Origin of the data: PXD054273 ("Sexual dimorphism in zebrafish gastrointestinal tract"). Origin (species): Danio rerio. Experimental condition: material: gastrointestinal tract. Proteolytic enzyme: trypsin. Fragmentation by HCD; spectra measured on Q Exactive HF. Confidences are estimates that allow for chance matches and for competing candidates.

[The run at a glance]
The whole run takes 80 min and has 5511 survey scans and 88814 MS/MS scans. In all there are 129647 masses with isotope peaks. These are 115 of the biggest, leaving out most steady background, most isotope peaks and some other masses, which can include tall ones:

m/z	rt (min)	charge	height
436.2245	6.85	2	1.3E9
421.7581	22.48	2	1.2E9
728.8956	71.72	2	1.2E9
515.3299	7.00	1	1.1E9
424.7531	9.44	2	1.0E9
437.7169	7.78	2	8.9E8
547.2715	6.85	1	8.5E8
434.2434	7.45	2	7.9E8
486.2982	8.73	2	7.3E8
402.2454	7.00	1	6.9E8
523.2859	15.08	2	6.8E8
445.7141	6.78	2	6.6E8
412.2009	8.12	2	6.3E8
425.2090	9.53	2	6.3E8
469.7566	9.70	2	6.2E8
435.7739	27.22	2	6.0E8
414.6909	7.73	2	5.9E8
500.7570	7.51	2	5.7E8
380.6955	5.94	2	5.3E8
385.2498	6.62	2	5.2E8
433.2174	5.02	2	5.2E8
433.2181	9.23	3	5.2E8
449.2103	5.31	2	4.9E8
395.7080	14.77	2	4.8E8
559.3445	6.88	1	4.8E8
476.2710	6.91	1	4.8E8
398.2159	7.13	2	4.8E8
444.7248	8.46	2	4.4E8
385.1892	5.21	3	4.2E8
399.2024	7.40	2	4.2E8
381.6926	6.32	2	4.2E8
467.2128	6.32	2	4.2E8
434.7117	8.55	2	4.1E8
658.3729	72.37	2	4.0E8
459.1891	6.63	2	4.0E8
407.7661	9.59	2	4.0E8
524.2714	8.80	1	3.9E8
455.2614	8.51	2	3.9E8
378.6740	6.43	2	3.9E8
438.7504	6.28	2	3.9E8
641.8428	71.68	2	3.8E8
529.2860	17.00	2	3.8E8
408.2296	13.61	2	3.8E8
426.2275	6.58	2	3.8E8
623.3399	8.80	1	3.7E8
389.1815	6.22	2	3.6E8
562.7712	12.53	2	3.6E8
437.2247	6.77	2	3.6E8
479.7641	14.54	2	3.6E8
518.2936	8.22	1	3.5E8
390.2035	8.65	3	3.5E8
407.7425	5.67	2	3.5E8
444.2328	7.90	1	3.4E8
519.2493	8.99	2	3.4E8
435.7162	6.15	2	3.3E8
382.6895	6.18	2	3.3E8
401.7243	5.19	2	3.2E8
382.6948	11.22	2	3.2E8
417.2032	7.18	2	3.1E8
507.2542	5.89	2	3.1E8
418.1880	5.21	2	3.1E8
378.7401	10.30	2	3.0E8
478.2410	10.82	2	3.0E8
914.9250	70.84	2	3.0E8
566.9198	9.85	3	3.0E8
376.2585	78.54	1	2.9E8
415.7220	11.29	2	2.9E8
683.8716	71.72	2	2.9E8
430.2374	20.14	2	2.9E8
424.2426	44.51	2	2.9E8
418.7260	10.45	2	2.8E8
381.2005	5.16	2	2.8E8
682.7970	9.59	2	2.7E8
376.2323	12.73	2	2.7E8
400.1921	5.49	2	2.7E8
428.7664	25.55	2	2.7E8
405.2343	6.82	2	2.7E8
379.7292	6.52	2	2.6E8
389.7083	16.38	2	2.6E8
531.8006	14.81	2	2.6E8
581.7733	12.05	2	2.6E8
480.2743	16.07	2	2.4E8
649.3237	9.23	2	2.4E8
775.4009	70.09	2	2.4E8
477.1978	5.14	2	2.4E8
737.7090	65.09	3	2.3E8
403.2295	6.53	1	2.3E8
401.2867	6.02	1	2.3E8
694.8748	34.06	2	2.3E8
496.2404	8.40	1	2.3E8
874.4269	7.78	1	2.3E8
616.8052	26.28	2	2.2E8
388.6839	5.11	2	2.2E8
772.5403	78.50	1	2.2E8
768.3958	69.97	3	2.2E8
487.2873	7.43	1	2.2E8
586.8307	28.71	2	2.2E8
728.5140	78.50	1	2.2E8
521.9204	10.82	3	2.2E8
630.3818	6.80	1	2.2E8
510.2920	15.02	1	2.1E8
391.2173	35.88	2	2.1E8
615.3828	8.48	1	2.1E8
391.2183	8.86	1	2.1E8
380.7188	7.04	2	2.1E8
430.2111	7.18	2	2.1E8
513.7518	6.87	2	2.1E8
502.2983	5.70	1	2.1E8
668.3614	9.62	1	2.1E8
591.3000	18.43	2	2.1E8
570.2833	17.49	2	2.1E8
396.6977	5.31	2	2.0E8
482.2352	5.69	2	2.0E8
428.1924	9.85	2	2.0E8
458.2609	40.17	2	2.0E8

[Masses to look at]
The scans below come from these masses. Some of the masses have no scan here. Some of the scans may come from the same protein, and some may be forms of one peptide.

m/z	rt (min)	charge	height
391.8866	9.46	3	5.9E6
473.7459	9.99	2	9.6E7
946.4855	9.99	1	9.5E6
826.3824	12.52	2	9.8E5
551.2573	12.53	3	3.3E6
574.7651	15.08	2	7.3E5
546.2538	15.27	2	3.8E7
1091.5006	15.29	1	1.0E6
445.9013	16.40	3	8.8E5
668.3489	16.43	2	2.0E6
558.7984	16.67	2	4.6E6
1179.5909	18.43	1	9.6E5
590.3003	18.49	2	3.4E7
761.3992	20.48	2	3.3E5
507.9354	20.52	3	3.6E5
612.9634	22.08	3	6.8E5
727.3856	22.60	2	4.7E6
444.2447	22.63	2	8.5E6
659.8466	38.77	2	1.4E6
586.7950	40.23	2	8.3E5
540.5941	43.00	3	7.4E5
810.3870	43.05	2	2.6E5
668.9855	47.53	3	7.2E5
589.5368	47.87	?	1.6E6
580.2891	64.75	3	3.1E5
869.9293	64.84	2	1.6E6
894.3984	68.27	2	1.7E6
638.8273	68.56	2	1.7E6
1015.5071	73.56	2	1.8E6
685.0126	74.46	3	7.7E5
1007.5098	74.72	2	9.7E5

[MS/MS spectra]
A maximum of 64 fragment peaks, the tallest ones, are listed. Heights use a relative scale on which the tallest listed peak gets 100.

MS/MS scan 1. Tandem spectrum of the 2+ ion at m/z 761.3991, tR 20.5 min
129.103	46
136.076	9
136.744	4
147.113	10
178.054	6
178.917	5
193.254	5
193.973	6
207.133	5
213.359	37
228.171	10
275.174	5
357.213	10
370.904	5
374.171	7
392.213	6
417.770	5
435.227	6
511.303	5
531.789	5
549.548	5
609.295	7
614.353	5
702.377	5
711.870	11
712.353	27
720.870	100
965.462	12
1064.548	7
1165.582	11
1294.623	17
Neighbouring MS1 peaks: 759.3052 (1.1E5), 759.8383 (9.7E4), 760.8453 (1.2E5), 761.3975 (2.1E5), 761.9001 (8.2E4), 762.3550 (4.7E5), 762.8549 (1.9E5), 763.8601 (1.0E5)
ID: VKETVDQINNYAK
Match confidence: very high, 99%
Not ruled out: none in contention
Protein: a variant or close relative of Thyroxine-binding globulin (zgc:174259, A0AB40EBQ7)
Ion assignments: y1-H2O = 129.103 | immonium Y = 136.076 | y1 = 147.113 | b2 = 228.171 | b3 = 357.213 | y5 = 609.295 | y12^2 = 711.870 | y8 = 965.462 | y9 = 1064.548 | y10 = 1165.582 | y11 = 1294.623

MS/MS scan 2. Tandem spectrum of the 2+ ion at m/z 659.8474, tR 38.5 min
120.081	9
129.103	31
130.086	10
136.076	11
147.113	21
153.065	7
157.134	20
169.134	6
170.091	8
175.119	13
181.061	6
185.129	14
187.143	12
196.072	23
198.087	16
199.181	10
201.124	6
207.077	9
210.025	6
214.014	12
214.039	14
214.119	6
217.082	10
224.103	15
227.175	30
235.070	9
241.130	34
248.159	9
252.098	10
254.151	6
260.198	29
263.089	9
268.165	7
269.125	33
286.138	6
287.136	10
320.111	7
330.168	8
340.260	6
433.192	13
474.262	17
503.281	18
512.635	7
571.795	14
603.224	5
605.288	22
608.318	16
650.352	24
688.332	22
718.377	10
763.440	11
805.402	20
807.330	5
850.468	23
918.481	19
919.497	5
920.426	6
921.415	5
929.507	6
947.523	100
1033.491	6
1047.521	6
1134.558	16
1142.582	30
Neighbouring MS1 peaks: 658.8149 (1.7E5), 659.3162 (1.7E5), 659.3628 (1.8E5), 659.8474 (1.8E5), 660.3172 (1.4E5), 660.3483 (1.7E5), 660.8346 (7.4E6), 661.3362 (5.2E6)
ID: ALSELSLGAGGDTK
Match confidence: very high, 99%
Not ruled out: none in contention
Protein: Thyroxine-binding globulin (zgc:174259, A0AB40EBQ7)
Ion assignments: y1-H2O = 129.103 | y1-NH3 = 130.086 | y1 = 147.113 | a2 = 157.134 | b2 = 185.129 | y2 = 248.159 | b3-H2O = 254.151 | y7 = 605.288 | y8 = 718.377 | y9 = 805.402 | y10 = 918.481 | y11 = 1047.521 | y12 = 1134.558

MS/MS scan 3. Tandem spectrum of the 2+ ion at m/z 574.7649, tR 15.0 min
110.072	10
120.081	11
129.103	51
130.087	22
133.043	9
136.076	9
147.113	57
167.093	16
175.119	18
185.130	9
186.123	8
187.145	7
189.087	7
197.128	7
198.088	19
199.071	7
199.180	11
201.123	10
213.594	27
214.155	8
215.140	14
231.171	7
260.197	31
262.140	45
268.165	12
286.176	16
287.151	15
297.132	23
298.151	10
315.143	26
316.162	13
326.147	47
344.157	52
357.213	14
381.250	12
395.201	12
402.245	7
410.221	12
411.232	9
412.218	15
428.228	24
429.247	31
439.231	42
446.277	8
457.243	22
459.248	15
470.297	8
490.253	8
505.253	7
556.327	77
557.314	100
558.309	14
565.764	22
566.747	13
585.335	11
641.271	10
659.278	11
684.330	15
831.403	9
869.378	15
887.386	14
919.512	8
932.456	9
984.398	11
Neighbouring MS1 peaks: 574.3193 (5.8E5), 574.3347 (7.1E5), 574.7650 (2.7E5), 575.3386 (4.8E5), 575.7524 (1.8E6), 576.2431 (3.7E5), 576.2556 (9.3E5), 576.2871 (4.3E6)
ID: ESTFH[+57.0215]IDDK
Match confidence: high, 90%
Not ruled out: none in contention
Protein: Thyroxine-binding globulin (zgc:174259, A0AB40EBQ7)
Ion assignments: immonium H = 110.072 | immonium F = 120.081 | y1-H2O = 129.103 | y1-NH3 = 130.087 | y1 = 147.113 | a2 = 189.087 | b2-H2O = 199.071 | y2 = 262.140 | y4 = 490.253 | p-H2O^2 = 565.764 | b5-H2O = 641.271 | b5 = 659.278 | y5 = 684.330 | y6 = 831.403 | b7-H2O = 869.378 | b7 = 887.386 | y7 = 932.456 | b8-H2O = 984.398

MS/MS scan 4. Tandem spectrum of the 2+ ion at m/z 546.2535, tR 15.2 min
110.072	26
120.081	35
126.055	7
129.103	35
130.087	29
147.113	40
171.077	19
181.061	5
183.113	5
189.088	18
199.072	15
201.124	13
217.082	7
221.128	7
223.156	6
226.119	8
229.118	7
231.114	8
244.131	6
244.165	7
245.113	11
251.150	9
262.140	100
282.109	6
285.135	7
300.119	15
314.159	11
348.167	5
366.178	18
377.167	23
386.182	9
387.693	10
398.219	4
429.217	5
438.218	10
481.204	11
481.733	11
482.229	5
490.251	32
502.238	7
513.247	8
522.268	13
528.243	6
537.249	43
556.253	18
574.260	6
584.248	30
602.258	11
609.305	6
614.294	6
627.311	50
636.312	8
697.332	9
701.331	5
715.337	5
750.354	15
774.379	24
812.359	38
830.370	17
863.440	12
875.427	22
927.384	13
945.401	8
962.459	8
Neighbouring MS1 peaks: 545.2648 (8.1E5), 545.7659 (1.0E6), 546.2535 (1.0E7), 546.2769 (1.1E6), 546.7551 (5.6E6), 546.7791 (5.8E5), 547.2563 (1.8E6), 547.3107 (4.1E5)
Against scan 3, this peptide measures about 57.02 Da lighter. Shared peaks include scan 3's y1, y2 and y4. Moved by the same mass: scan 3's b5 to 602.258, b7 to 830.370, y5 to 627.311, y6 to 774.379, y7 to 875.427.
ID: ESTFHIDDK
Match confidence: very high, 99%
Not ruled out: none in contention
Protein: Thyroxine-binding globulin (zgc:174259, A0AB40EBQ7)
Ion assignments: immonium H = 110.072 | immonium F = 120.081 | y1-H2O = 129.103 | y1-NH3 = 130.087 | y1 = 147.113 | a2 = 189.088 | b2-H2O = 199.072 | internal-ID-CO = 201.124 | b2 = 217.082 | internal-HI-CO = 223.156 | internal-ID = 229.118 | y2-H2O = 244.131 | y2-NH3 = 245.113 | internal-HI = 251.150 | y2 = 262.140 | internal-FH = 285.135 | b3-H2O = 300.119 | y5^2 = 314.159 | internal-HID = 366.178 | y3 = 377.167 | internal-TFH = 386.182 | y6^2 = 387.693 | internal-FHI = 398.219 | y7^2 = 438.218 | internal-HIDD = 481.204 | y8^2 = 481.733 | y4 = 490.251 | internal-FHID = 513.247 | p-H2O^2 = 537.249 | a5 = 574.260 | b5-H2O = 584.248 | b5 = 602.258 | y5-H2O = 609.305 | y5 = 627.311 | b6-H2O = 697.332 | b6 = 715.337 | y6 = 774.379 | b7-H2O = 812.359 | b7 = 830.370 | y7 = 875.427 | b8-H2O = 927.384 | b8 = 945.401 | y8 = 962.459

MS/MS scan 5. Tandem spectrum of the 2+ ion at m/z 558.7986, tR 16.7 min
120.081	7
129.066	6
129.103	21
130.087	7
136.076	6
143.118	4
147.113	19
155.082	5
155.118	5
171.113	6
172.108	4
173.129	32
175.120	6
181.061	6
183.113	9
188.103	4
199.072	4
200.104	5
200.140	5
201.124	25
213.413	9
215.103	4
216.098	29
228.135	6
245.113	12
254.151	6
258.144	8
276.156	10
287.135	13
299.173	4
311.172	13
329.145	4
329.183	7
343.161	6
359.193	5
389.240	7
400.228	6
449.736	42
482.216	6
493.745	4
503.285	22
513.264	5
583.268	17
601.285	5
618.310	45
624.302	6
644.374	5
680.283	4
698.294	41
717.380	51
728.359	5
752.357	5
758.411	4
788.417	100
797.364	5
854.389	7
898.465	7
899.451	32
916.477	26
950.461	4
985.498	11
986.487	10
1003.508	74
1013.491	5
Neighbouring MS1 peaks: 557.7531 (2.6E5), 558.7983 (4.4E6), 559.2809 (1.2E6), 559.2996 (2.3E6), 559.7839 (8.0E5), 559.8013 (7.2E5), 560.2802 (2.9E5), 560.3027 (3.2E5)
ID: ISQAVDNLEK
Match confidence: very high, 99%
Not ruled out: none in contention
Protein: a variant or close relative of Thyroxine-binding globulin (zgc:174259, A0AB40EBQ7)
Ion assignments: y1-H2O = 129.103 | y1-NH3 = 130.087 | internal-AV-CO = 143.118 | y1 = 147.113 | internal-AV = 171.113 | internal-QA-CO = 172.108 | a2 = 173.129 | b2-H2O = 183.113 | internal-SQ-CO = 188.103 | internal-QA = 200.104 | internal-NL-CO = 200.140 | b2 = 201.124 | internal-VD = 215.103 | internal-SQ = 216.098 | internal-NL = 228.135 | y2-H2O = 258.144 | y2 = 276.156 | internal-SQA = 287.135 | internal-QAV = 299.173 | b3-H2O = 311.172 | internal-VDN = 329.145 | b3 = 329.183 | internal-DNL = 343.161 | y6^2 = 359.193 | y3 = 389.240 | y8-H2O^2 = 449.736 | y9-NH3^2 = 493.745 | y4 = 503.285 | y5-NH3 = 601.285 | y5 = 618.310 | y6 = 717.380 | b7 = 728.359 | y7 = 788.417 | y8-H2O = 898.465 | y8-NH3 = 899.451 | y8 = 916.477 | y9-H2O = 985.498 | y9-NH3 = 986.487 | y9 = 1003.508

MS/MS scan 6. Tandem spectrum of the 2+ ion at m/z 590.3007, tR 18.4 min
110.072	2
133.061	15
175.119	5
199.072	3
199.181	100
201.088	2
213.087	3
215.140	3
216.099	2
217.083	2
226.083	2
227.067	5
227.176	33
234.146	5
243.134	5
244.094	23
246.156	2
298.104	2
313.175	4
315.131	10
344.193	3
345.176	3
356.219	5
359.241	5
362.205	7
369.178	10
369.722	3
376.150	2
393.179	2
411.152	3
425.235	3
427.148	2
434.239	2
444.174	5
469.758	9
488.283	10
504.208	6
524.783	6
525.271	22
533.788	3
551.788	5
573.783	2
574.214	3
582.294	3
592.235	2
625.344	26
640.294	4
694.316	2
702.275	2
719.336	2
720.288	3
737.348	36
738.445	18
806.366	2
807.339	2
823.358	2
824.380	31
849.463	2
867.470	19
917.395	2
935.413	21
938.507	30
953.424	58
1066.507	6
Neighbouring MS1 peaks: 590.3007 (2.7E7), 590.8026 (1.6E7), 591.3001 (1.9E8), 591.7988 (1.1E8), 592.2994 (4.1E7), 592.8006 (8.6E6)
ID: LIESPDYQSK
Match confidence: very high, 99%
Not ruled out: none in contention
Protein: Thyroxine-binding globulin (zgc:174259, A0AB40EBQ7)
Ion assignments: internal-ES-H2O = 199.072 | a2 = 199.181 | internal-PD = 213.087 | internal-IE-CO = 215.140 | internal-QS = 216.099 | internal-ES = 217.083 | b2 = 227.176 | y2 = 234.146 | internal-IE = 243.134 | y3-H2O = 344.193 | y3-NH3 = 345.176 | b3 = 356.219 | y3 = 362.205 | y6^2 = 369.178 | internal-PDY = 376.150 | internal-PDYQ = 504.208 | y4 = 525.271 | y5 = 640.294 | y6-H2O = 719.336 | y6 = 737.348 | y7-H2O = 806.366 | y7 = 824.380 | y8-H2O = 935.413 | y8 = 953.424 | y9 = 1066.507
Likely co-fragmented peptide: DQAELHELAR, charge 2, m/z 591.30; its peaks: y1 = 175.119 | b2 = 244.094 | y2 = 246.156 | b3 = 315.131 | y3 = 359.241 | b4 = 444.174 | y4 = 488.283 | y5 = 625.344 | b6 = 694.316 | b7 = 823.358 | y7 = 867.470 | y8 = 938.507

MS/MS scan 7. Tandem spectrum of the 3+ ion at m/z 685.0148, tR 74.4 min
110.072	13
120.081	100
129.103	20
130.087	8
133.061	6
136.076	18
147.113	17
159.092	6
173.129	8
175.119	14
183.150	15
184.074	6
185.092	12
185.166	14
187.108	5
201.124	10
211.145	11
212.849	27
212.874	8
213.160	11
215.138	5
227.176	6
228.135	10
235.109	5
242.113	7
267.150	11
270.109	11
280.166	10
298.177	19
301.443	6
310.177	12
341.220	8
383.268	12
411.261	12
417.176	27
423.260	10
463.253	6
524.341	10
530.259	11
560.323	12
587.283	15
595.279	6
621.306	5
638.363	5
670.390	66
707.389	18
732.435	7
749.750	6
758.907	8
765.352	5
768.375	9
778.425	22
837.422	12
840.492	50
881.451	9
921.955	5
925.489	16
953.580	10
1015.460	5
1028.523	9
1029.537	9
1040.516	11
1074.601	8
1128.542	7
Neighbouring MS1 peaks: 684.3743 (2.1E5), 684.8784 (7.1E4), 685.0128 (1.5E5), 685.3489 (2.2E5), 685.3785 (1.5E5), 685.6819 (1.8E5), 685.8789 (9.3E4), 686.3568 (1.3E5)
ID: LPSLINM[+15.9949]NNDFAFHLYK
Match confidence: very high, 99%
Not ruled out: none in contention
Protein: Thyroxine-binding globulin (zgc:174259, A0AB40EBQ7)
Ion assignments: immonium H = 110.072 | immonium F = 120.081 | y1-H2O = 129.103 | y1-NH3 = 130.087 | immonium Y = 136.076 | y1 = 147.113 | internal-SL-CO = 173.129 | a2 = 183.150 | internal-PS = 185.092 | internal-SL = 201.124 | b2 = 211.145 | internal-LI = 227.176 | internal-IN = 228.135 | b3-H2O = 280.166 | b3 = 298.177 | y2 = 310.177 | internal-LIN = 341.220 | a4 = 383.268 | b4 = 411.261 | y3 = 423.260 | y7^2 = 463.253 | b5 = 524.341 | y4 = 560.323 | y5 = 707.389 | y12^2 = 765.352 | y6 = 778.425 | b8-H2O = 881.451 | y15^2 = 921.955 | y7 = 925.489 | y8 = 1040.516 | b10 = 1128.542

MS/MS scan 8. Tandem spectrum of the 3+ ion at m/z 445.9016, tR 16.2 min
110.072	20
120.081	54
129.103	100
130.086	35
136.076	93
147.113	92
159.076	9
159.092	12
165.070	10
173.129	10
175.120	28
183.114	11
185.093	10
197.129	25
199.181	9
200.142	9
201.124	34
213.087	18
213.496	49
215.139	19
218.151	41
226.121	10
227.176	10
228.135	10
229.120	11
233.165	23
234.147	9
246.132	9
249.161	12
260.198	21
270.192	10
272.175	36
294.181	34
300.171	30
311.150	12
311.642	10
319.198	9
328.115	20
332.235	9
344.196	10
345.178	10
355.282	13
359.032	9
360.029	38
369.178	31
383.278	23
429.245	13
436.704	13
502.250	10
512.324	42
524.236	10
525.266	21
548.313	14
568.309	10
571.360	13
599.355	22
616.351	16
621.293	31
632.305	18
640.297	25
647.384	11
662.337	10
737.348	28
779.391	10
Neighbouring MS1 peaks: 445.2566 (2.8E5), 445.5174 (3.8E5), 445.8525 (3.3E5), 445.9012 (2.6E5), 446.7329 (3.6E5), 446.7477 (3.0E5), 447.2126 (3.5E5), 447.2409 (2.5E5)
Against scan 6, this peptide measures about 156.10 Da heavier. The peaks in common include that scan's y2, y4, y5, y6 and y6^2. Shifted by that mass: scan 6's b2 to 383.278 (b3 here), b3 to 512.324 (b4 here).
ID: RLIESPDYQSK
Match confidence: very high, 99%
Not ruled out: none in contention
Protein: Thyroxine-binding globulin (zgc:174259, A0AB40EBQ7)
Ion assignments: y1-H2O = 129.103 | y1-NH3 = 130.086 | immonium Y = 136.076 | y1 = 147.113 | y2 = 234.147 | b2 = 270.192 | y5-H2O^2 = 311.642 | y3-H2O = 344.196 | y3-NH3 = 345.178 | a3 = 355.282 | y6^2 = 369.178 | b3 = 383.278 | b4 = 512.324 | y4 = 525.266 | a5 = 571.360 | b5 = 599.355 | y5 = 640.297 | y6 = 737.348

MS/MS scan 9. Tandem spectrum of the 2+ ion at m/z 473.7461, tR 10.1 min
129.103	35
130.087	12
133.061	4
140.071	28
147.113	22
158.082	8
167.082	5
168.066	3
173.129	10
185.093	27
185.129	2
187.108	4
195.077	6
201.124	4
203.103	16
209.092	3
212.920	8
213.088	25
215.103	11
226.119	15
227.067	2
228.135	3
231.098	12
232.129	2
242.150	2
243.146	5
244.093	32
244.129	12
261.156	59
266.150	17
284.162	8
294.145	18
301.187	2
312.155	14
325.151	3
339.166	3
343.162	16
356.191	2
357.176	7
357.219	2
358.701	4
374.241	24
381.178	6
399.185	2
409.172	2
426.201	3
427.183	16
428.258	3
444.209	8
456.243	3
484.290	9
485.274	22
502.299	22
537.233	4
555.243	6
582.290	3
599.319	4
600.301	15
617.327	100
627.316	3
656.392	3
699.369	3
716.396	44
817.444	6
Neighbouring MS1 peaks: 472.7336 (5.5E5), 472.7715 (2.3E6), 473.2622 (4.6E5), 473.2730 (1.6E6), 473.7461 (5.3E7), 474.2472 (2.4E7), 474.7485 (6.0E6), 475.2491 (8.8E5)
ID: ETVDQINK
Match confidence: very high, 99%
Not ruled out: none in contention
Protein: Thyroxine-binding globulin (zgc:174259, A0AB40EBQ7)
Ion assignments: y1-H2O = 129.103 | y1-NH3 = 130.087 | y1 = 147.113 | internal-TV-CO = 173.129 | internal-VD-CO = 187.108 | internal-TV = 201.124 | a2 = 203.103 | b2-H2O = 213.088 | internal-VD = 215.103 | internal-IN = 228.135 | b2 = 231.098 | internal-QI = 242.150 | y2-H2O = 243.146 | internal-DQ = 244.093 | y2-NH3 = 244.129 | y2 = 261.156 | b3-H2O = 312.155 | internal-VDQ = 343.162 | internal-QIN = 356.191 | internal-DQI = 357.176 | y6^2 = 358.701 | y3 = 374.241 | b4-H2O = 427.183 | internal-TVDQ = 444.209 | internal-VDQI = 456.243 | y4-H2O = 484.290 | y4-NH3 = 485.274 | y4 = 502.299 | b5-H2O = 555.243 | y5-H2O = 599.319 | y5-NH3 = 600.301 | y5 = 617.327 | y6-NH3 = 699.369 | y6 = 716.396 | y7 = 817.444

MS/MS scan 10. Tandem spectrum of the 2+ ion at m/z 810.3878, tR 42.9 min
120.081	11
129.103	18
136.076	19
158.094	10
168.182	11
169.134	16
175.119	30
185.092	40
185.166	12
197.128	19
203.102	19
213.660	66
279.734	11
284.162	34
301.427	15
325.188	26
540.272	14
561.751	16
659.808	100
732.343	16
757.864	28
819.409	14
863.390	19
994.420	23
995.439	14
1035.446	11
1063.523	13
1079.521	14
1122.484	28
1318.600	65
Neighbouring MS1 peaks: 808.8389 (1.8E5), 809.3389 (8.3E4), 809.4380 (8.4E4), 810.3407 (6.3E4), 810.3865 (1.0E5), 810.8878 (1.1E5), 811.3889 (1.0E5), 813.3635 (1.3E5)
ID: TTVPVQMMHQYER
Match confidence: very high, 99%
Not ruled out: none in contention
Protein: Thyroxine-binding globulin (zgc:174259, A0AB40EBQ7)
Ion assignments: immonium Y = 136.076 | y1-NH3 = 158.094 | internal-VP-CO = 169.134 | y1 = 175.119 | b2-H2O = 185.092 | internal-VP = 197.128 | b2 = 203.102 | b3-H2O = 284.162 | internal-PVQ = 325.188 | y8^2 = 561.751 | y10^2 = 659.808 | y5 = 732.343 | y6 = 863.390 | y7 = 994.420 | y8 = 1122.484 | y10 = 1318.600

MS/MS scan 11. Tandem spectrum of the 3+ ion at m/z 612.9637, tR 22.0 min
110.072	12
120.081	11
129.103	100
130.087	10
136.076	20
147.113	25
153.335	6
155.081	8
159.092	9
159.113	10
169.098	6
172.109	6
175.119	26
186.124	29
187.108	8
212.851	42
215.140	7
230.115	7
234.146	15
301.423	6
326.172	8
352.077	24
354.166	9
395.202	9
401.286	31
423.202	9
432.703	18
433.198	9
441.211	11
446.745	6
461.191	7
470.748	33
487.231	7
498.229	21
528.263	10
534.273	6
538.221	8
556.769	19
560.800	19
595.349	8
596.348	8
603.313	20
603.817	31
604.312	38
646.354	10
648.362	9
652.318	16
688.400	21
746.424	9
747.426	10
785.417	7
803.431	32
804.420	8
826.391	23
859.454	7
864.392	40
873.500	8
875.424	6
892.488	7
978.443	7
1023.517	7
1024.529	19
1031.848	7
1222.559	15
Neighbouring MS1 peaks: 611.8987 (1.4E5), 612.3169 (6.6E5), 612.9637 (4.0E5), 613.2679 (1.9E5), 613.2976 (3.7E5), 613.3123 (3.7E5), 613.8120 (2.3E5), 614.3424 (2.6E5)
ID: GKWDKPFNPDTTSESK
Match confidence: very high, 99%
Not ruled out: none in contention
Protein: a variant or close relative of Thyroxine-binding globulin (zgc:174259, A0AB40EBQ7)
Ion assignments: immonium F = 120.081 | y1-H2O = 129.103 | y1-NH3 = 130.087 | y1 = 147.113 | immonium W = 159.092 | b2-NH3 = 169.098 | b2 = 186.124 | y2 = 234.146 | y8^2 = 432.703 | y4-NH3 = 433.198 | b4 = 487.231 | y6 = 652.318 | y14^2 = 826.391 | b7 = 859.454 | y8 = 864.392 | y9 = 978.443 | y11 = 1222.559

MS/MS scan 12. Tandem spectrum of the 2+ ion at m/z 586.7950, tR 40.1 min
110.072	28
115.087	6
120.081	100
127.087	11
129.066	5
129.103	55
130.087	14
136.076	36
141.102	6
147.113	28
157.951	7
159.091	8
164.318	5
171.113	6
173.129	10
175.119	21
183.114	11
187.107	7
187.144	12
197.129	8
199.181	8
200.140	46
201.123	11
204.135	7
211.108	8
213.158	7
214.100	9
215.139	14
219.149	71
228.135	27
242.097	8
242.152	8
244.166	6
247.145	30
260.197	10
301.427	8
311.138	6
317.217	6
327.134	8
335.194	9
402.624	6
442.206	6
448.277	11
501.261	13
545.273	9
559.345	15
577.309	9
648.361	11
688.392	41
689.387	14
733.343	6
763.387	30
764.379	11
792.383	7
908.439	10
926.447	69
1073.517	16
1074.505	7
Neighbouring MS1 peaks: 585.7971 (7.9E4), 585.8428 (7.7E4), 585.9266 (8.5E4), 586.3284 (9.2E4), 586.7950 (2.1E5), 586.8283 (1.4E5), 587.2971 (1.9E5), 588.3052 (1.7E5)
ID: VFYDAELSTK
Match confidence: very high, 99%
Not ruled out: none in contention
Protein: a variant or close relative of Thyroxine-binding globulin (zgc:174259, A0AB40EBQ7)
Ion assignments: immonium F = 120.081 | y1-H2O = 129.103 | y1-NH3 = 130.087 | immonium Y = 136.076 | y1 = 147.113 | internal-LS-CO = 173.129 | internal-LS-H2O = 183.114 | internal-LS = 201.123 | a2 = 219.149 | b2 = 247.145 | internal-FY = 311.138 | y3 = 335.194 | y4 = 448.277 | y6 = 648.361 | y7 = 763.387 | y8-H2O = 908.439 | y8 = 926.447 | y9 = 1073.517

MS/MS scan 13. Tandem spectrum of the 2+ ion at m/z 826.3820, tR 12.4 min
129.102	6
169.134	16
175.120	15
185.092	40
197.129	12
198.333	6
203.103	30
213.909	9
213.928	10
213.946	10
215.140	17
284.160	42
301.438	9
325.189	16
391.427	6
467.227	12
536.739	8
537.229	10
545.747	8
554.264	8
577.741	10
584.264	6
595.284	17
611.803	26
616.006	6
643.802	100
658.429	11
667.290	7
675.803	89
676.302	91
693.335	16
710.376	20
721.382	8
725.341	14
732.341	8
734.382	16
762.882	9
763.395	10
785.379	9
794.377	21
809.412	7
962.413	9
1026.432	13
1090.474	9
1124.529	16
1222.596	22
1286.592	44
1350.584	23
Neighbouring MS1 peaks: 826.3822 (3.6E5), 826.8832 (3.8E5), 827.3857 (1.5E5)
Relative to scan 10, the neutral mass is about 31.99 Da heavier. Recurring here: that scan's b2, y1 and y5. Moved by the same mass, divided by the ion's charge: that scan's y8^2 to 577.741, y10 to 1350.584, y10^2 to 675.803.
ID: TTVPVQM[+15.9949]M[+15.9949]HQYER
Match confidence: very high, 99%
Not ruled out: none in contention
Protein: Thyroxine-binding globulin (zgc:174259, A0AB40EBQ7)
Ion assignments: y1 = 175.120 | b2-H2O = 185.092 | b2 = 203.103 | b3-H2O = 284.160 | internal-PVQ = 325.189 | y3 = 467.227 | y8-CH4SO^2 = 545.747 | y8^2 = 577.741 | b10-H2O^2 = 584.264 | y4 = 595.284 | y10-CH4SO^2 = 643.802 | y10-NH3^2 = 667.290 | y10^2 = 675.803 | y10^2 13C = 676.302 | y11-CH4SO^2 = 693.335 | y11^2 = 725.341 | y5 = 732.341 | y7-CH4SO = 962.413 | y7 = 1026.432 | y8-CH4SO = 1090.474 | y10-CH4SO = 1286.592 | y10 = 1350.584

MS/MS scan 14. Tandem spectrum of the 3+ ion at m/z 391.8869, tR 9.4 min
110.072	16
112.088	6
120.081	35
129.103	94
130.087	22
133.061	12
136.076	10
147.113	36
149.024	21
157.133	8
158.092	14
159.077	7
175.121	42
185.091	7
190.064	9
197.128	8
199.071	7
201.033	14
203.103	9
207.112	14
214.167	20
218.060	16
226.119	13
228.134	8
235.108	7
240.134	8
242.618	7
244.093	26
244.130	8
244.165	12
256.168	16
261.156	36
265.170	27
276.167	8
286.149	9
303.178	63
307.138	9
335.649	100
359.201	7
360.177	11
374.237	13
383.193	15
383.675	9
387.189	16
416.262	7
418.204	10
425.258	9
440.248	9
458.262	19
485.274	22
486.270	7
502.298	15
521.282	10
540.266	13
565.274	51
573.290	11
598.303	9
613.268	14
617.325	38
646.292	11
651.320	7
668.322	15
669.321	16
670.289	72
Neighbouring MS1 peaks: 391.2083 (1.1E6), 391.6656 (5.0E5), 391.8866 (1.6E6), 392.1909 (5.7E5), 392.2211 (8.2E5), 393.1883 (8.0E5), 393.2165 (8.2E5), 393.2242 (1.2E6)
Relative to scan 9, the neutral mass is about 227.16 Da heavier. The peaks in common include that scan's y1, y2, y3, y4 and y5. Moved by the same mass: that scan's b2 to 458.262 (b4 here).
ID: VKETVDQINK
Match confidence: very high, 99%
Not ruled out: none in contention
Protein: Thyroxine-binding globulin (zgc:174259, A0AB40EBQ7)
Ion assignments: y1-H2O = 129.103 | y1-NH3 = 130.087 | y1 = 147.113 | y2-NH3 = 244.130 | y2 = 261.156 | y3 = 374.237 | b4-H2O = 440.248 | b4 = 458.262 | y4-NH3 = 485.274 | y4 = 502.298 | y5 = 617.325

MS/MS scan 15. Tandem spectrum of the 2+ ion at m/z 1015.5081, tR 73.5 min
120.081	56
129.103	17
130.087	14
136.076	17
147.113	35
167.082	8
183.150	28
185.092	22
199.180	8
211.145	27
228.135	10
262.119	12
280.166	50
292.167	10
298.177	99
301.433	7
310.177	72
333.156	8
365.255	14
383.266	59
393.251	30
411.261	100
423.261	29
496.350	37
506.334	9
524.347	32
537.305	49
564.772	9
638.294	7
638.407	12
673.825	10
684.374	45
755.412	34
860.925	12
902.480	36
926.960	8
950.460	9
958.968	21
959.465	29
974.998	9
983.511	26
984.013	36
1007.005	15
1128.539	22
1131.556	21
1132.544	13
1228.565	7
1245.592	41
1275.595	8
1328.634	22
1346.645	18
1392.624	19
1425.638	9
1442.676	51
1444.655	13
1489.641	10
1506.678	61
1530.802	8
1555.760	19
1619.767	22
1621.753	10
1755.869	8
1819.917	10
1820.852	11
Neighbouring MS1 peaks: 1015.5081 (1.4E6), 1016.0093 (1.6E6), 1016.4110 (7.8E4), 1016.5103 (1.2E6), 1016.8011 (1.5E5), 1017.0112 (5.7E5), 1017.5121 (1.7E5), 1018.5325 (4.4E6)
ID: LPSLINM[+15.9949]NNDFAFNLYK
Match confidence: very high, 99%
Not ruled out: none in contention
Protein: a variant or close relative of Thyroxine-binding globulin (zgc:174259, A0AB40EBQ7)
Ion assignments: immonium F = 120.081 | y1-H2O = 129.103 | y1-NH3 = 130.087 | immonium Y = 136.076 | y1 = 147.113 | internal-PS-H2O = 167.082 | a2 = 183.150 | internal-PS = 185.092 | b2 = 211.145 | internal-IN = 228.135 | internal-FN = 262.119 | b3-H2O = 280.166 | y2-H2O = 292.167 | b3 = 298.177 | y2 = 310.177 | internal-AFN = 333.156 | a4 = 383.266 | b4-H2O = 393.251 | b4 = 411.261 | y3 = 423.261 | a5 = 496.350 | b5-H2O = 506.334 | b5 = 524.347 | y4 = 537.305 | y5 = 684.374 | y6 = 755.412 | y7 = 902.480 | y16-NH3^2 = 950.460 | y16^2 = 958.968 | y16^2 13C = 959.465 | p-CH4SO^2 = 983.511 | p-CH4SO^2 13C = 984.013 | p-NH3^2 = 1007.005 | b10 = 1128.539 | y9 = 1131.556 | y10-NH3 = 1228.565 | y10 = 1245.592 | b12-H2O = 1328.634 | b12 = 1346.645 | y11 = 1392.624 | y12-CH4SO = 1442.676 | y12-NH3 = 1489.641 | y12 = 1506.678 | y13-CH4SO = 1555.760 | y13 = 1619.767 | y15-CH4SO = 1755.869 | b16-CH4SO = 1819.917

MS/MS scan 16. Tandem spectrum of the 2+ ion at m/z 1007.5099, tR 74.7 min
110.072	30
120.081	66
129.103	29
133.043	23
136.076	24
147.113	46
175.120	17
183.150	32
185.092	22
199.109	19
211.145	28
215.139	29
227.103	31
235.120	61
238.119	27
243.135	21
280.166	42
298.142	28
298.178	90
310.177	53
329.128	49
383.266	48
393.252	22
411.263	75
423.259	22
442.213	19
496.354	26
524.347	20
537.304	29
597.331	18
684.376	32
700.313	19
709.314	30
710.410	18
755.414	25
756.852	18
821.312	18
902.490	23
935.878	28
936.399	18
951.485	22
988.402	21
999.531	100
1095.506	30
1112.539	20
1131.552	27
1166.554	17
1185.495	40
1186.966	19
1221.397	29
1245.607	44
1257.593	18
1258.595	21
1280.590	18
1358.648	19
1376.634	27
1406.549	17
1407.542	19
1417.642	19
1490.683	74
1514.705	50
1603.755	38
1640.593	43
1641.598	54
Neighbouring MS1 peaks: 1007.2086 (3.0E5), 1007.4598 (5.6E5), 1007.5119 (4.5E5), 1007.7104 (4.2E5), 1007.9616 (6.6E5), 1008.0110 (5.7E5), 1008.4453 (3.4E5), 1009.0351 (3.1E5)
Relative to scan 15, this peptide measures about 16.00 Da lighter. Recurring here: that scan's y2, y3, y4, y5, y6, y7, y9 and y10. Shifted by that mass: that scan's b10 to 1112.539, y11 to 1376.634, y12 to 1490.683, y13 to 1603.755.
ID: LPSLINMNNDFAFNLYK
Match confidence: very high, 99%
Not ruled out: none in contention
Protein: a variant or close relative of Thyroxine-binding globulin (zgc:174259, A0AB40EBQ7)
Ion assignments: immonium F = 120.081 | y1-H2O = 129.103 | immonium Y = 136.076 | y1 = 147.113 | a2 = 183.150 | internal-PS = 185.092 | b2 = 211.145 | b3-H2O = 280.166 | b3 = 298.178 | y2 = 310.177 | a4 = 383.266 | b4-H2O = 393.252 | b4 = 411.263 | y3 = 423.259 | a5 = 496.354 | b5 = 524.347 | y4 = 537.304 | y5 = 684.376 | y6 = 755.414 | y7 = 902.490 | b10-NH3 = 1095.506 | b10 = 1112.539 | y9 = 1131.552 | y10 = 1245.607 | y11 = 1376.634 | y12 = 1490.683 | y13 = 1603.755

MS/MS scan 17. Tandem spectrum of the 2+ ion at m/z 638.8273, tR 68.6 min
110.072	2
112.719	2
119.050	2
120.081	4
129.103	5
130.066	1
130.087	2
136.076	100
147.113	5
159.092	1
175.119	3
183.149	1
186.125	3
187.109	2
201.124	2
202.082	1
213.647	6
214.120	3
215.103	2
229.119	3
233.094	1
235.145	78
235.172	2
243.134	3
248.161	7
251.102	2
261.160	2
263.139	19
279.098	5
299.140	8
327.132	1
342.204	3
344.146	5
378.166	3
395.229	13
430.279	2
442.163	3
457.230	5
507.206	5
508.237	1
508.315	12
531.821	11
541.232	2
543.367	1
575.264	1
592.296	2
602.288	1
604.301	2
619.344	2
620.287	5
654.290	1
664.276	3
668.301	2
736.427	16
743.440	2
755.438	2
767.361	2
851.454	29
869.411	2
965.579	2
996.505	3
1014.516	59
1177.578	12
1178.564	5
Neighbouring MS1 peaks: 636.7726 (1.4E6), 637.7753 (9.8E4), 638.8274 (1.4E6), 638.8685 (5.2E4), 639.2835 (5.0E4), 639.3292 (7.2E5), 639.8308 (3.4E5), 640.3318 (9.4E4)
ID: VYYDVELFTK
Match confidence: very high, 99%
Not ruled out: none in contention
Protein: a variant or close relative of Thyroxine-binding globulin (zgc:174259, A0AB40EBQ7)
Ion assignments: immonium F = 120.081 | y1-H2O = 129.103 | y1-NH3 = 130.087 | immonium Y = 136.076 | y1 = 147.113 | internal-DV-CO = 187.109 | internal-VE-CO = 201.124 | internal-DV = 215.103 | internal-VE = 229.119 | a2 = 235.145 | internal-EL = 243.134 | y2 = 248.161 | internal-YD-CO = 251.102 | internal-LF = 261.160 | b2 = 263.139 | internal-YD = 279.098 | internal-YY-CO = 299.140 | internal-YY = 327.132 | internal-VEL = 342.204 | internal-DVE = 344.146 | internal-YDV = 378.166 | y3 = 395.229 | internal-YYD = 442.163 | internal-DVEL = 457.230 | internal-YDVE = 507.206 | y4 = 508.315 | b4 = 541.232 | y5-H2O = 619.344 | y6 = 736.427 | y7 = 851.454 | y8-H2O = 996.505 | y8 = 1014.516 | y9 = 1177.578

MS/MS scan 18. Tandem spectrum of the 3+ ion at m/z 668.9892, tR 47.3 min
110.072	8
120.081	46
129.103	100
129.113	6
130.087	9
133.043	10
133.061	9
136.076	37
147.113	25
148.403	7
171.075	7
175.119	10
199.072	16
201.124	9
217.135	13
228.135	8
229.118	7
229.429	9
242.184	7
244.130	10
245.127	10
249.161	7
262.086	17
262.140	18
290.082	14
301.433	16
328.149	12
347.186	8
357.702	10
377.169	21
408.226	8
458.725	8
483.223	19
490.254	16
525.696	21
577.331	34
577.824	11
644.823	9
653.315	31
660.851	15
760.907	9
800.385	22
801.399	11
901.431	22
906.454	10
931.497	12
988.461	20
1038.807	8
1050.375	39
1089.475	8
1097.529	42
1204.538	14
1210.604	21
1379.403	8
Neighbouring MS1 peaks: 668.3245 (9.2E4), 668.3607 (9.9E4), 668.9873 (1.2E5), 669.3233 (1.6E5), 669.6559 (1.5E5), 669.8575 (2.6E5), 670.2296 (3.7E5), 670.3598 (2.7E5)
ID: PFKPETTSESTFYIDDK
Match confidence: very high, 99%
Not ruled out: none in contention
Protein: a variant or close relative of Thyroxine-binding globulin (zgc:174259, A0AB40EBQ7)
Ion assignments: immonium F = 120.081 | y1-H2O = 129.103 | y1-NH3 = 130.087 | immonium Y = 136.076 | y1 = 147.113 | a2 = 217.135 | y2-H2O = 244.130 | b2 = 245.127 | y2 = 262.140 | internal-PET = 328.149 | y3 = 377.169 | y4 = 490.254 | y5 = 653.315 | y6 = 800.385 | y7 = 901.431 | y8 = 988.461 | y10 = 1204.538

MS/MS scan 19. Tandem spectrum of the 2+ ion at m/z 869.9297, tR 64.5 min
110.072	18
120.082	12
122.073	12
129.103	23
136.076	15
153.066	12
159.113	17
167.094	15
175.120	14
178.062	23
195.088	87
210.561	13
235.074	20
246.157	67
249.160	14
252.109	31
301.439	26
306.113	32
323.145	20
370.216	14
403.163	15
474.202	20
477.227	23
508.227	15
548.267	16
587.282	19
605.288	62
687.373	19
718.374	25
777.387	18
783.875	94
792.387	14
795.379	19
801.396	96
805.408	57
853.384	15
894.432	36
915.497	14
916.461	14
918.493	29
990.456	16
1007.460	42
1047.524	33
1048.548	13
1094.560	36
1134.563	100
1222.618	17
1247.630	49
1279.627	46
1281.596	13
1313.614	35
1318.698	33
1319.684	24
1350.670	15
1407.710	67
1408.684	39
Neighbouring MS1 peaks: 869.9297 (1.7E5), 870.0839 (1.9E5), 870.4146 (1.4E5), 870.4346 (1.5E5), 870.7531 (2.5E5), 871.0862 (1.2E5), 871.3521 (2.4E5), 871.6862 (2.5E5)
Compared with scan 2, this peptide measures about 420.16 Da heavier. Recurring here: scan 2's y8, y9, y10 and y11. Moved by the same mass: that scan's b2 to 605.288 (b6 here).
ID: SVSM[+15.9949]ALSELSLGAGGDTK
Match confidence: very high, 99%
Not ruled out: none in contention
Protein: Thyroxine-binding globulin (zgc:174259, A0AB40EBQ7)
Ion assignments: y1-H2O = 129.103 | a2 = 159.113 | internal-SM[+15.9949]A = 306.113 | b4-H2O = 403.163 | b5-H2O = 474.202 | y5 = 477.227 | y6 = 548.267 | b6-H2O = 587.282 | b6 = 605.288 | y8 = 718.374 | y9 = 805.408 | b9-H2O = 916.461 | y10 = 918.493 | y11 = 1047.524 | b11 = 1134.563 | y13 = 1247.630 | y14 = 1318.698

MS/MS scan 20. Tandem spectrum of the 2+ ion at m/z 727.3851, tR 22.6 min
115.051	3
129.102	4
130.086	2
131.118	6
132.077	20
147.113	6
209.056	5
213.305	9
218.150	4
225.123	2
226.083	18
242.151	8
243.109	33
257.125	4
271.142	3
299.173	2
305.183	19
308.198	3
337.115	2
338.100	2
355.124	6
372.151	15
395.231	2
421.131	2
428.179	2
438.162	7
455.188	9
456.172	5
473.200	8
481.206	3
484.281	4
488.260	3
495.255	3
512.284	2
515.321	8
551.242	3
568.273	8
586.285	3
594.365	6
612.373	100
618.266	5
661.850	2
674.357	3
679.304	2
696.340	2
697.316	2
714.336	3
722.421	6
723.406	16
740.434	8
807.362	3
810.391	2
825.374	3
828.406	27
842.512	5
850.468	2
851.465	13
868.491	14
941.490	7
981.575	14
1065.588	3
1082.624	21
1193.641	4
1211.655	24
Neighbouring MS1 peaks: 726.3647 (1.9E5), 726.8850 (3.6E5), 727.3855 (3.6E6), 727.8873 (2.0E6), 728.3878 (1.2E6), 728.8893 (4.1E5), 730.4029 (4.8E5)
ID: NQETLQQPPISAK
Match confidence: very high, 99%
Not ruled out: none in contention
Protein: Thyroxine-binding globulin (zgc:174259, A0AB40EBQ7)
Ion assignments: y1-H2O = 129.102 | y1-NH3 = 130.086 | y1 = 147.113 | y2 = 218.150 | b2-NH3 = 226.083 | internal-LQ = 242.151 | b2 = 243.109 | internal-QQ = 257.125 | y3 = 305.183 | internal-PPI = 308.198 | b3-NH3 = 355.124 | b3 = 372.151 | internal-PPIS = 395.231 | b4-H2O = 455.188 | b4-NH3 = 456.172 | b4 = 473.200 | y5 = 515.321 | b5-H2O = 568.273 | b5 = 586.285 | y6-H2O = 594.365 | y6 = 612.373 | y12-NH3^2 = 661.850 | b6-NH3 = 697.316 | y7-H2O = 722.421 | y7-NH3 = 723.406 | y7 = 740.434 | b7-NH3 = 825.374 | y8-NH3 = 851.465 | y8 = 868.491 | y9 = 981.575 | y10-NH3 = 1065.588 | y10 = 1082.624 | y11 = 1211.655

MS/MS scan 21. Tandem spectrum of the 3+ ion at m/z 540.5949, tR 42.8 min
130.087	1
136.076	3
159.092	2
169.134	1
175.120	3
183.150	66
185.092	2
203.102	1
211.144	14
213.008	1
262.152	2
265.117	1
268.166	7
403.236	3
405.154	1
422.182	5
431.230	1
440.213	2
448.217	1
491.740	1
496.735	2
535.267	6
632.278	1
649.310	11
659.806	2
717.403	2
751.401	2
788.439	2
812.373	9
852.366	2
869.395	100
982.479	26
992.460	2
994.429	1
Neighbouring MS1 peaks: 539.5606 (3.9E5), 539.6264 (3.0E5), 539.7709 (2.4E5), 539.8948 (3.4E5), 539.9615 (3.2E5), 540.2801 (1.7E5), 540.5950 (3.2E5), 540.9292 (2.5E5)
The same neutral mass as scan 10, at another charge and at about the same time. Shared peaks include that scan's b2, y1, y7 and y10^2.
ID: TTVPVQMMHQYER
Match confidence: high, 90%
Not ruled out: none in contention
Protein: Thyroxine-binding globulin (zgc:174259, A0AB40EBQ7)
Ion assignments: immonium Y = 136.076 | y1 = 175.120 | b2-H2O = 185.092 | b2 = 203.102 | y10^2 = 659.806 | y7 = 994.429

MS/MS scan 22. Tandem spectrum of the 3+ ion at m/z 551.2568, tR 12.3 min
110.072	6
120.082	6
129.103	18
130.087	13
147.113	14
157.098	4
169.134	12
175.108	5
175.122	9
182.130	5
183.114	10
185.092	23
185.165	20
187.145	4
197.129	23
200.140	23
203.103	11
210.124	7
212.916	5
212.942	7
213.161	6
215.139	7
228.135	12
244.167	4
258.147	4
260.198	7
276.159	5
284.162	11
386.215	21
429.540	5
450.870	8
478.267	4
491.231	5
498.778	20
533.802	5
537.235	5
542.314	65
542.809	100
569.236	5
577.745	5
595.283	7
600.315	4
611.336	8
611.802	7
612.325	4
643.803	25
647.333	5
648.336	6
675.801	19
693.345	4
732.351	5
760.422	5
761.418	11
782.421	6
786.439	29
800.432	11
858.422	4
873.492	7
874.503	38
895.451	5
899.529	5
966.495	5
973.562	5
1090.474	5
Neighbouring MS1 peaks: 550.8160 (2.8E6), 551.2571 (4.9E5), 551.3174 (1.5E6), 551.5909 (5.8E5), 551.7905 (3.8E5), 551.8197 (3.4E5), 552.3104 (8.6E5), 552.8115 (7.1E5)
The same neutral mass as scan 13, at another charge and at about the same time. Shared peaks include scan 13's b2, y1, y4, y5, y8^2 and y10^2.
ID: TTVPVQM[+15.9949]M[+15.9949]HQYER
Match confidence: high, 90%
Not ruled out: none in contention
Protein: Thyroxine-binding globulin (zgc:174259, A0AB40EBQ7)
Ion assignments: immonium H = 110.072 | a2 = 175.108 | y1 = 175.122 | b2-H2O = 185.092 | b2 = 203.103 | b3-H2O = 284.162 | y10^3 = 450.870 | y8-NH3^2 = 569.236 | y8^2 = 577.745 | y4 = 595.283 | y10-CH4SO^2 = 643.803 | y10^2 = 675.801 | y5 = 732.351 | y8-CH4SO = 1090.474

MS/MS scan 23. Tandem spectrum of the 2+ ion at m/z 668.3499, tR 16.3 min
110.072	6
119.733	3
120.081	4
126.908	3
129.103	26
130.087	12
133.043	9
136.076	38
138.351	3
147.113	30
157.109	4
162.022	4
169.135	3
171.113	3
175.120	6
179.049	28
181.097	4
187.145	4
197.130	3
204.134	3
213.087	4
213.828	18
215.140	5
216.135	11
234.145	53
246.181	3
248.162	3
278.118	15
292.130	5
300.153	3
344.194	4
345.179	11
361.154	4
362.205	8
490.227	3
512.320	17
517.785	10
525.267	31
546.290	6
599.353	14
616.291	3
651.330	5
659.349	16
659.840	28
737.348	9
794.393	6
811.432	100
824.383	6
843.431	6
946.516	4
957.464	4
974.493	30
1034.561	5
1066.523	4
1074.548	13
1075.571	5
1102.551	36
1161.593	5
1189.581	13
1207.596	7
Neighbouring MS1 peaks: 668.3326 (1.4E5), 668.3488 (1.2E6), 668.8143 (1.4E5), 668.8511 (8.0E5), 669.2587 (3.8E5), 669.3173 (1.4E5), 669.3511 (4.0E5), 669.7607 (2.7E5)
Same neutral mass as scan 8, in a different charge state and at about the same time. Shared peaks include scan 8's b4, b5, y1, y2, y4 and y6.
ID: RLIESPDYQSK
Match confidence: very high, 99%
Not ruled out: none in contention
Protein: Thyroxine-binding globulin (zgc:174259, A0AB40EBQ7)
Ion assignments: y1-H2O = 129.103 | y1-NH3 = 130.087 | immonium Y = 136.076 | y1 = 147.113 | internal-PD = 213.087 | y2-H2O = 216.135 | y2 = 234.145 | internal-YQ = 292.130 | y3-H2O = 344.194 | y3-NH3 = 345.179 | y3 = 362.205 | b4 = 512.320 | y4 = 525.267 | b5 = 599.353 | p-H2O^2 = 659.349 | p-NH3^2 = 659.840 | y6 = 737.348 | b7 = 811.432 | y7 = 824.383 | b8-NH3 = 957.464 | b8 = 974.493 | b9 = 1102.551 | y10-H2O = 1161.593 | b10 = 1189.581

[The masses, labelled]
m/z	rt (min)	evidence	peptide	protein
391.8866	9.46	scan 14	VKETVDQINK	Thyroxine-binding globulin (A0AB40EBQ7)
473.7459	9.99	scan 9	ETVDQINK	Thyroxine-binding globulin (A0AB40EBQ7)
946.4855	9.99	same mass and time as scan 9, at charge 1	ETVDQINK	Thyroxine-binding globulin (A0AB40EBQ7)
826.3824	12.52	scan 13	TTVPVQM[+15.9949]M[+15.9949]HQYER	Thyroxine-binding globulin (A0AB40EBQ7)
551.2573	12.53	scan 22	TTVPVQM[+15.9949]M[+15.9949]HQYER	Thyroxine-binding globulin (A0AB40EBQ7)
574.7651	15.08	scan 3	ESTFH[+57.0215]IDDK	Thyroxine-binding globulin (A0AB40EBQ7)
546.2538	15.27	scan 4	ESTFHIDDK	Thyroxine-binding globulin (A0AB40EBQ7)
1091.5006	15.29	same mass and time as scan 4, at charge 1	ESTFHIDDK	Thyroxine-binding globulin (A0AB40EBQ7)
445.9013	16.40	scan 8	RLIESPDYQSK	Thyroxine-binding globulin (A0AB40EBQ7)
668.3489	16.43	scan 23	RLIESPDYQSK	Thyroxine-binding globulin (A0AB40EBQ7)
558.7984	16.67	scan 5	ISQAVDNLEK	a variant or close relative of Thyroxine-binding globulin (A0AB40EBQ7)
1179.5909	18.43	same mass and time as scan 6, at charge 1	LIESPDYQSK	Thyroxine-binding globulin (A0AB40EBQ7)
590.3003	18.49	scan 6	LIESPDYQSK	Thyroxine-binding globulin (A0AB40EBQ7)
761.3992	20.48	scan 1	VKETVDQINNYAK	a variant or close relative of Thyroxine-binding globulin (A0AB40EBQ7)
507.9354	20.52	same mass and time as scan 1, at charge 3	VKETVDQINNYAK	a variant or close relative of Thyroxine-binding globulin (A0AB40EBQ7)
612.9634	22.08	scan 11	GKWDKPFNPDTTSESK	a variant or close relative of Thyroxine-binding globulin (A0AB40EBQ7)
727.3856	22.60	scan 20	NQETLQQPPISAK	Thyroxine-binding globulin (A0AB40EBQ7)
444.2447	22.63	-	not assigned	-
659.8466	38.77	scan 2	ALSELSLGAGGDTK	Thyroxine-binding globulin (A0AB40EBQ7)
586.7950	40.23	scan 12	VFYDAELSTK	a variant or close relative of Thyroxine-binding globulin (A0AB40EBQ7)
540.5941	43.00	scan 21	TTVPVQMMHQYER	Thyroxine-binding globulin (A0AB40EBQ7)
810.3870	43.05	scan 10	TTVPVQMMHQYER	Thyroxine-binding globulin (A0AB40EBQ7)
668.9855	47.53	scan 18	PFKPETTSESTFYIDDK	a variant or close relative of Thyroxine-binding globulin (A0AB40EBQ7)
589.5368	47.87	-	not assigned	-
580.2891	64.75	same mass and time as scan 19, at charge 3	SVSM[+15.9949]ALSELSLGAGGDTK	Thyroxine-binding globulin (A0AB40EBQ7)
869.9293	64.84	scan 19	SVSM[+15.9949]ALSELSLGAGGDTK	Thyroxine-binding globulin (A0AB40EBQ7)
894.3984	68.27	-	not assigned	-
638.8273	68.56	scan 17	VYYDVELFTK	a variant or close relative of Thyroxine-binding globulin (A0AB40EBQ7)
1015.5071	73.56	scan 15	LPSLINM[+15.9949]NNDFAFNLYK	a variant or close relative of Thyroxine-binding globulin (A0AB40EBQ7)
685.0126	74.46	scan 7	LPSLINM[+15.9949]NNDFAFHLYK	Thyroxine-binding globulin (A0AB40EBQ7)
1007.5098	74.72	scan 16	LPSLINMNNDFAFNLYK	a variant or close relative of Thyroxine-binding globulin (A0AB40EBQ7)

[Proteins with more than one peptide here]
- Scans 1, 2, 3, 4, 5, 6, 7, 8, 9, 10, 11, 12, 13, 14, 15, 16, 17, 18, 19, 20, 21, 22 and 23: 17 peptides of Thyroxine-binding globulin (zgc:174259, A0AB40EBQ7) or of its close relatives.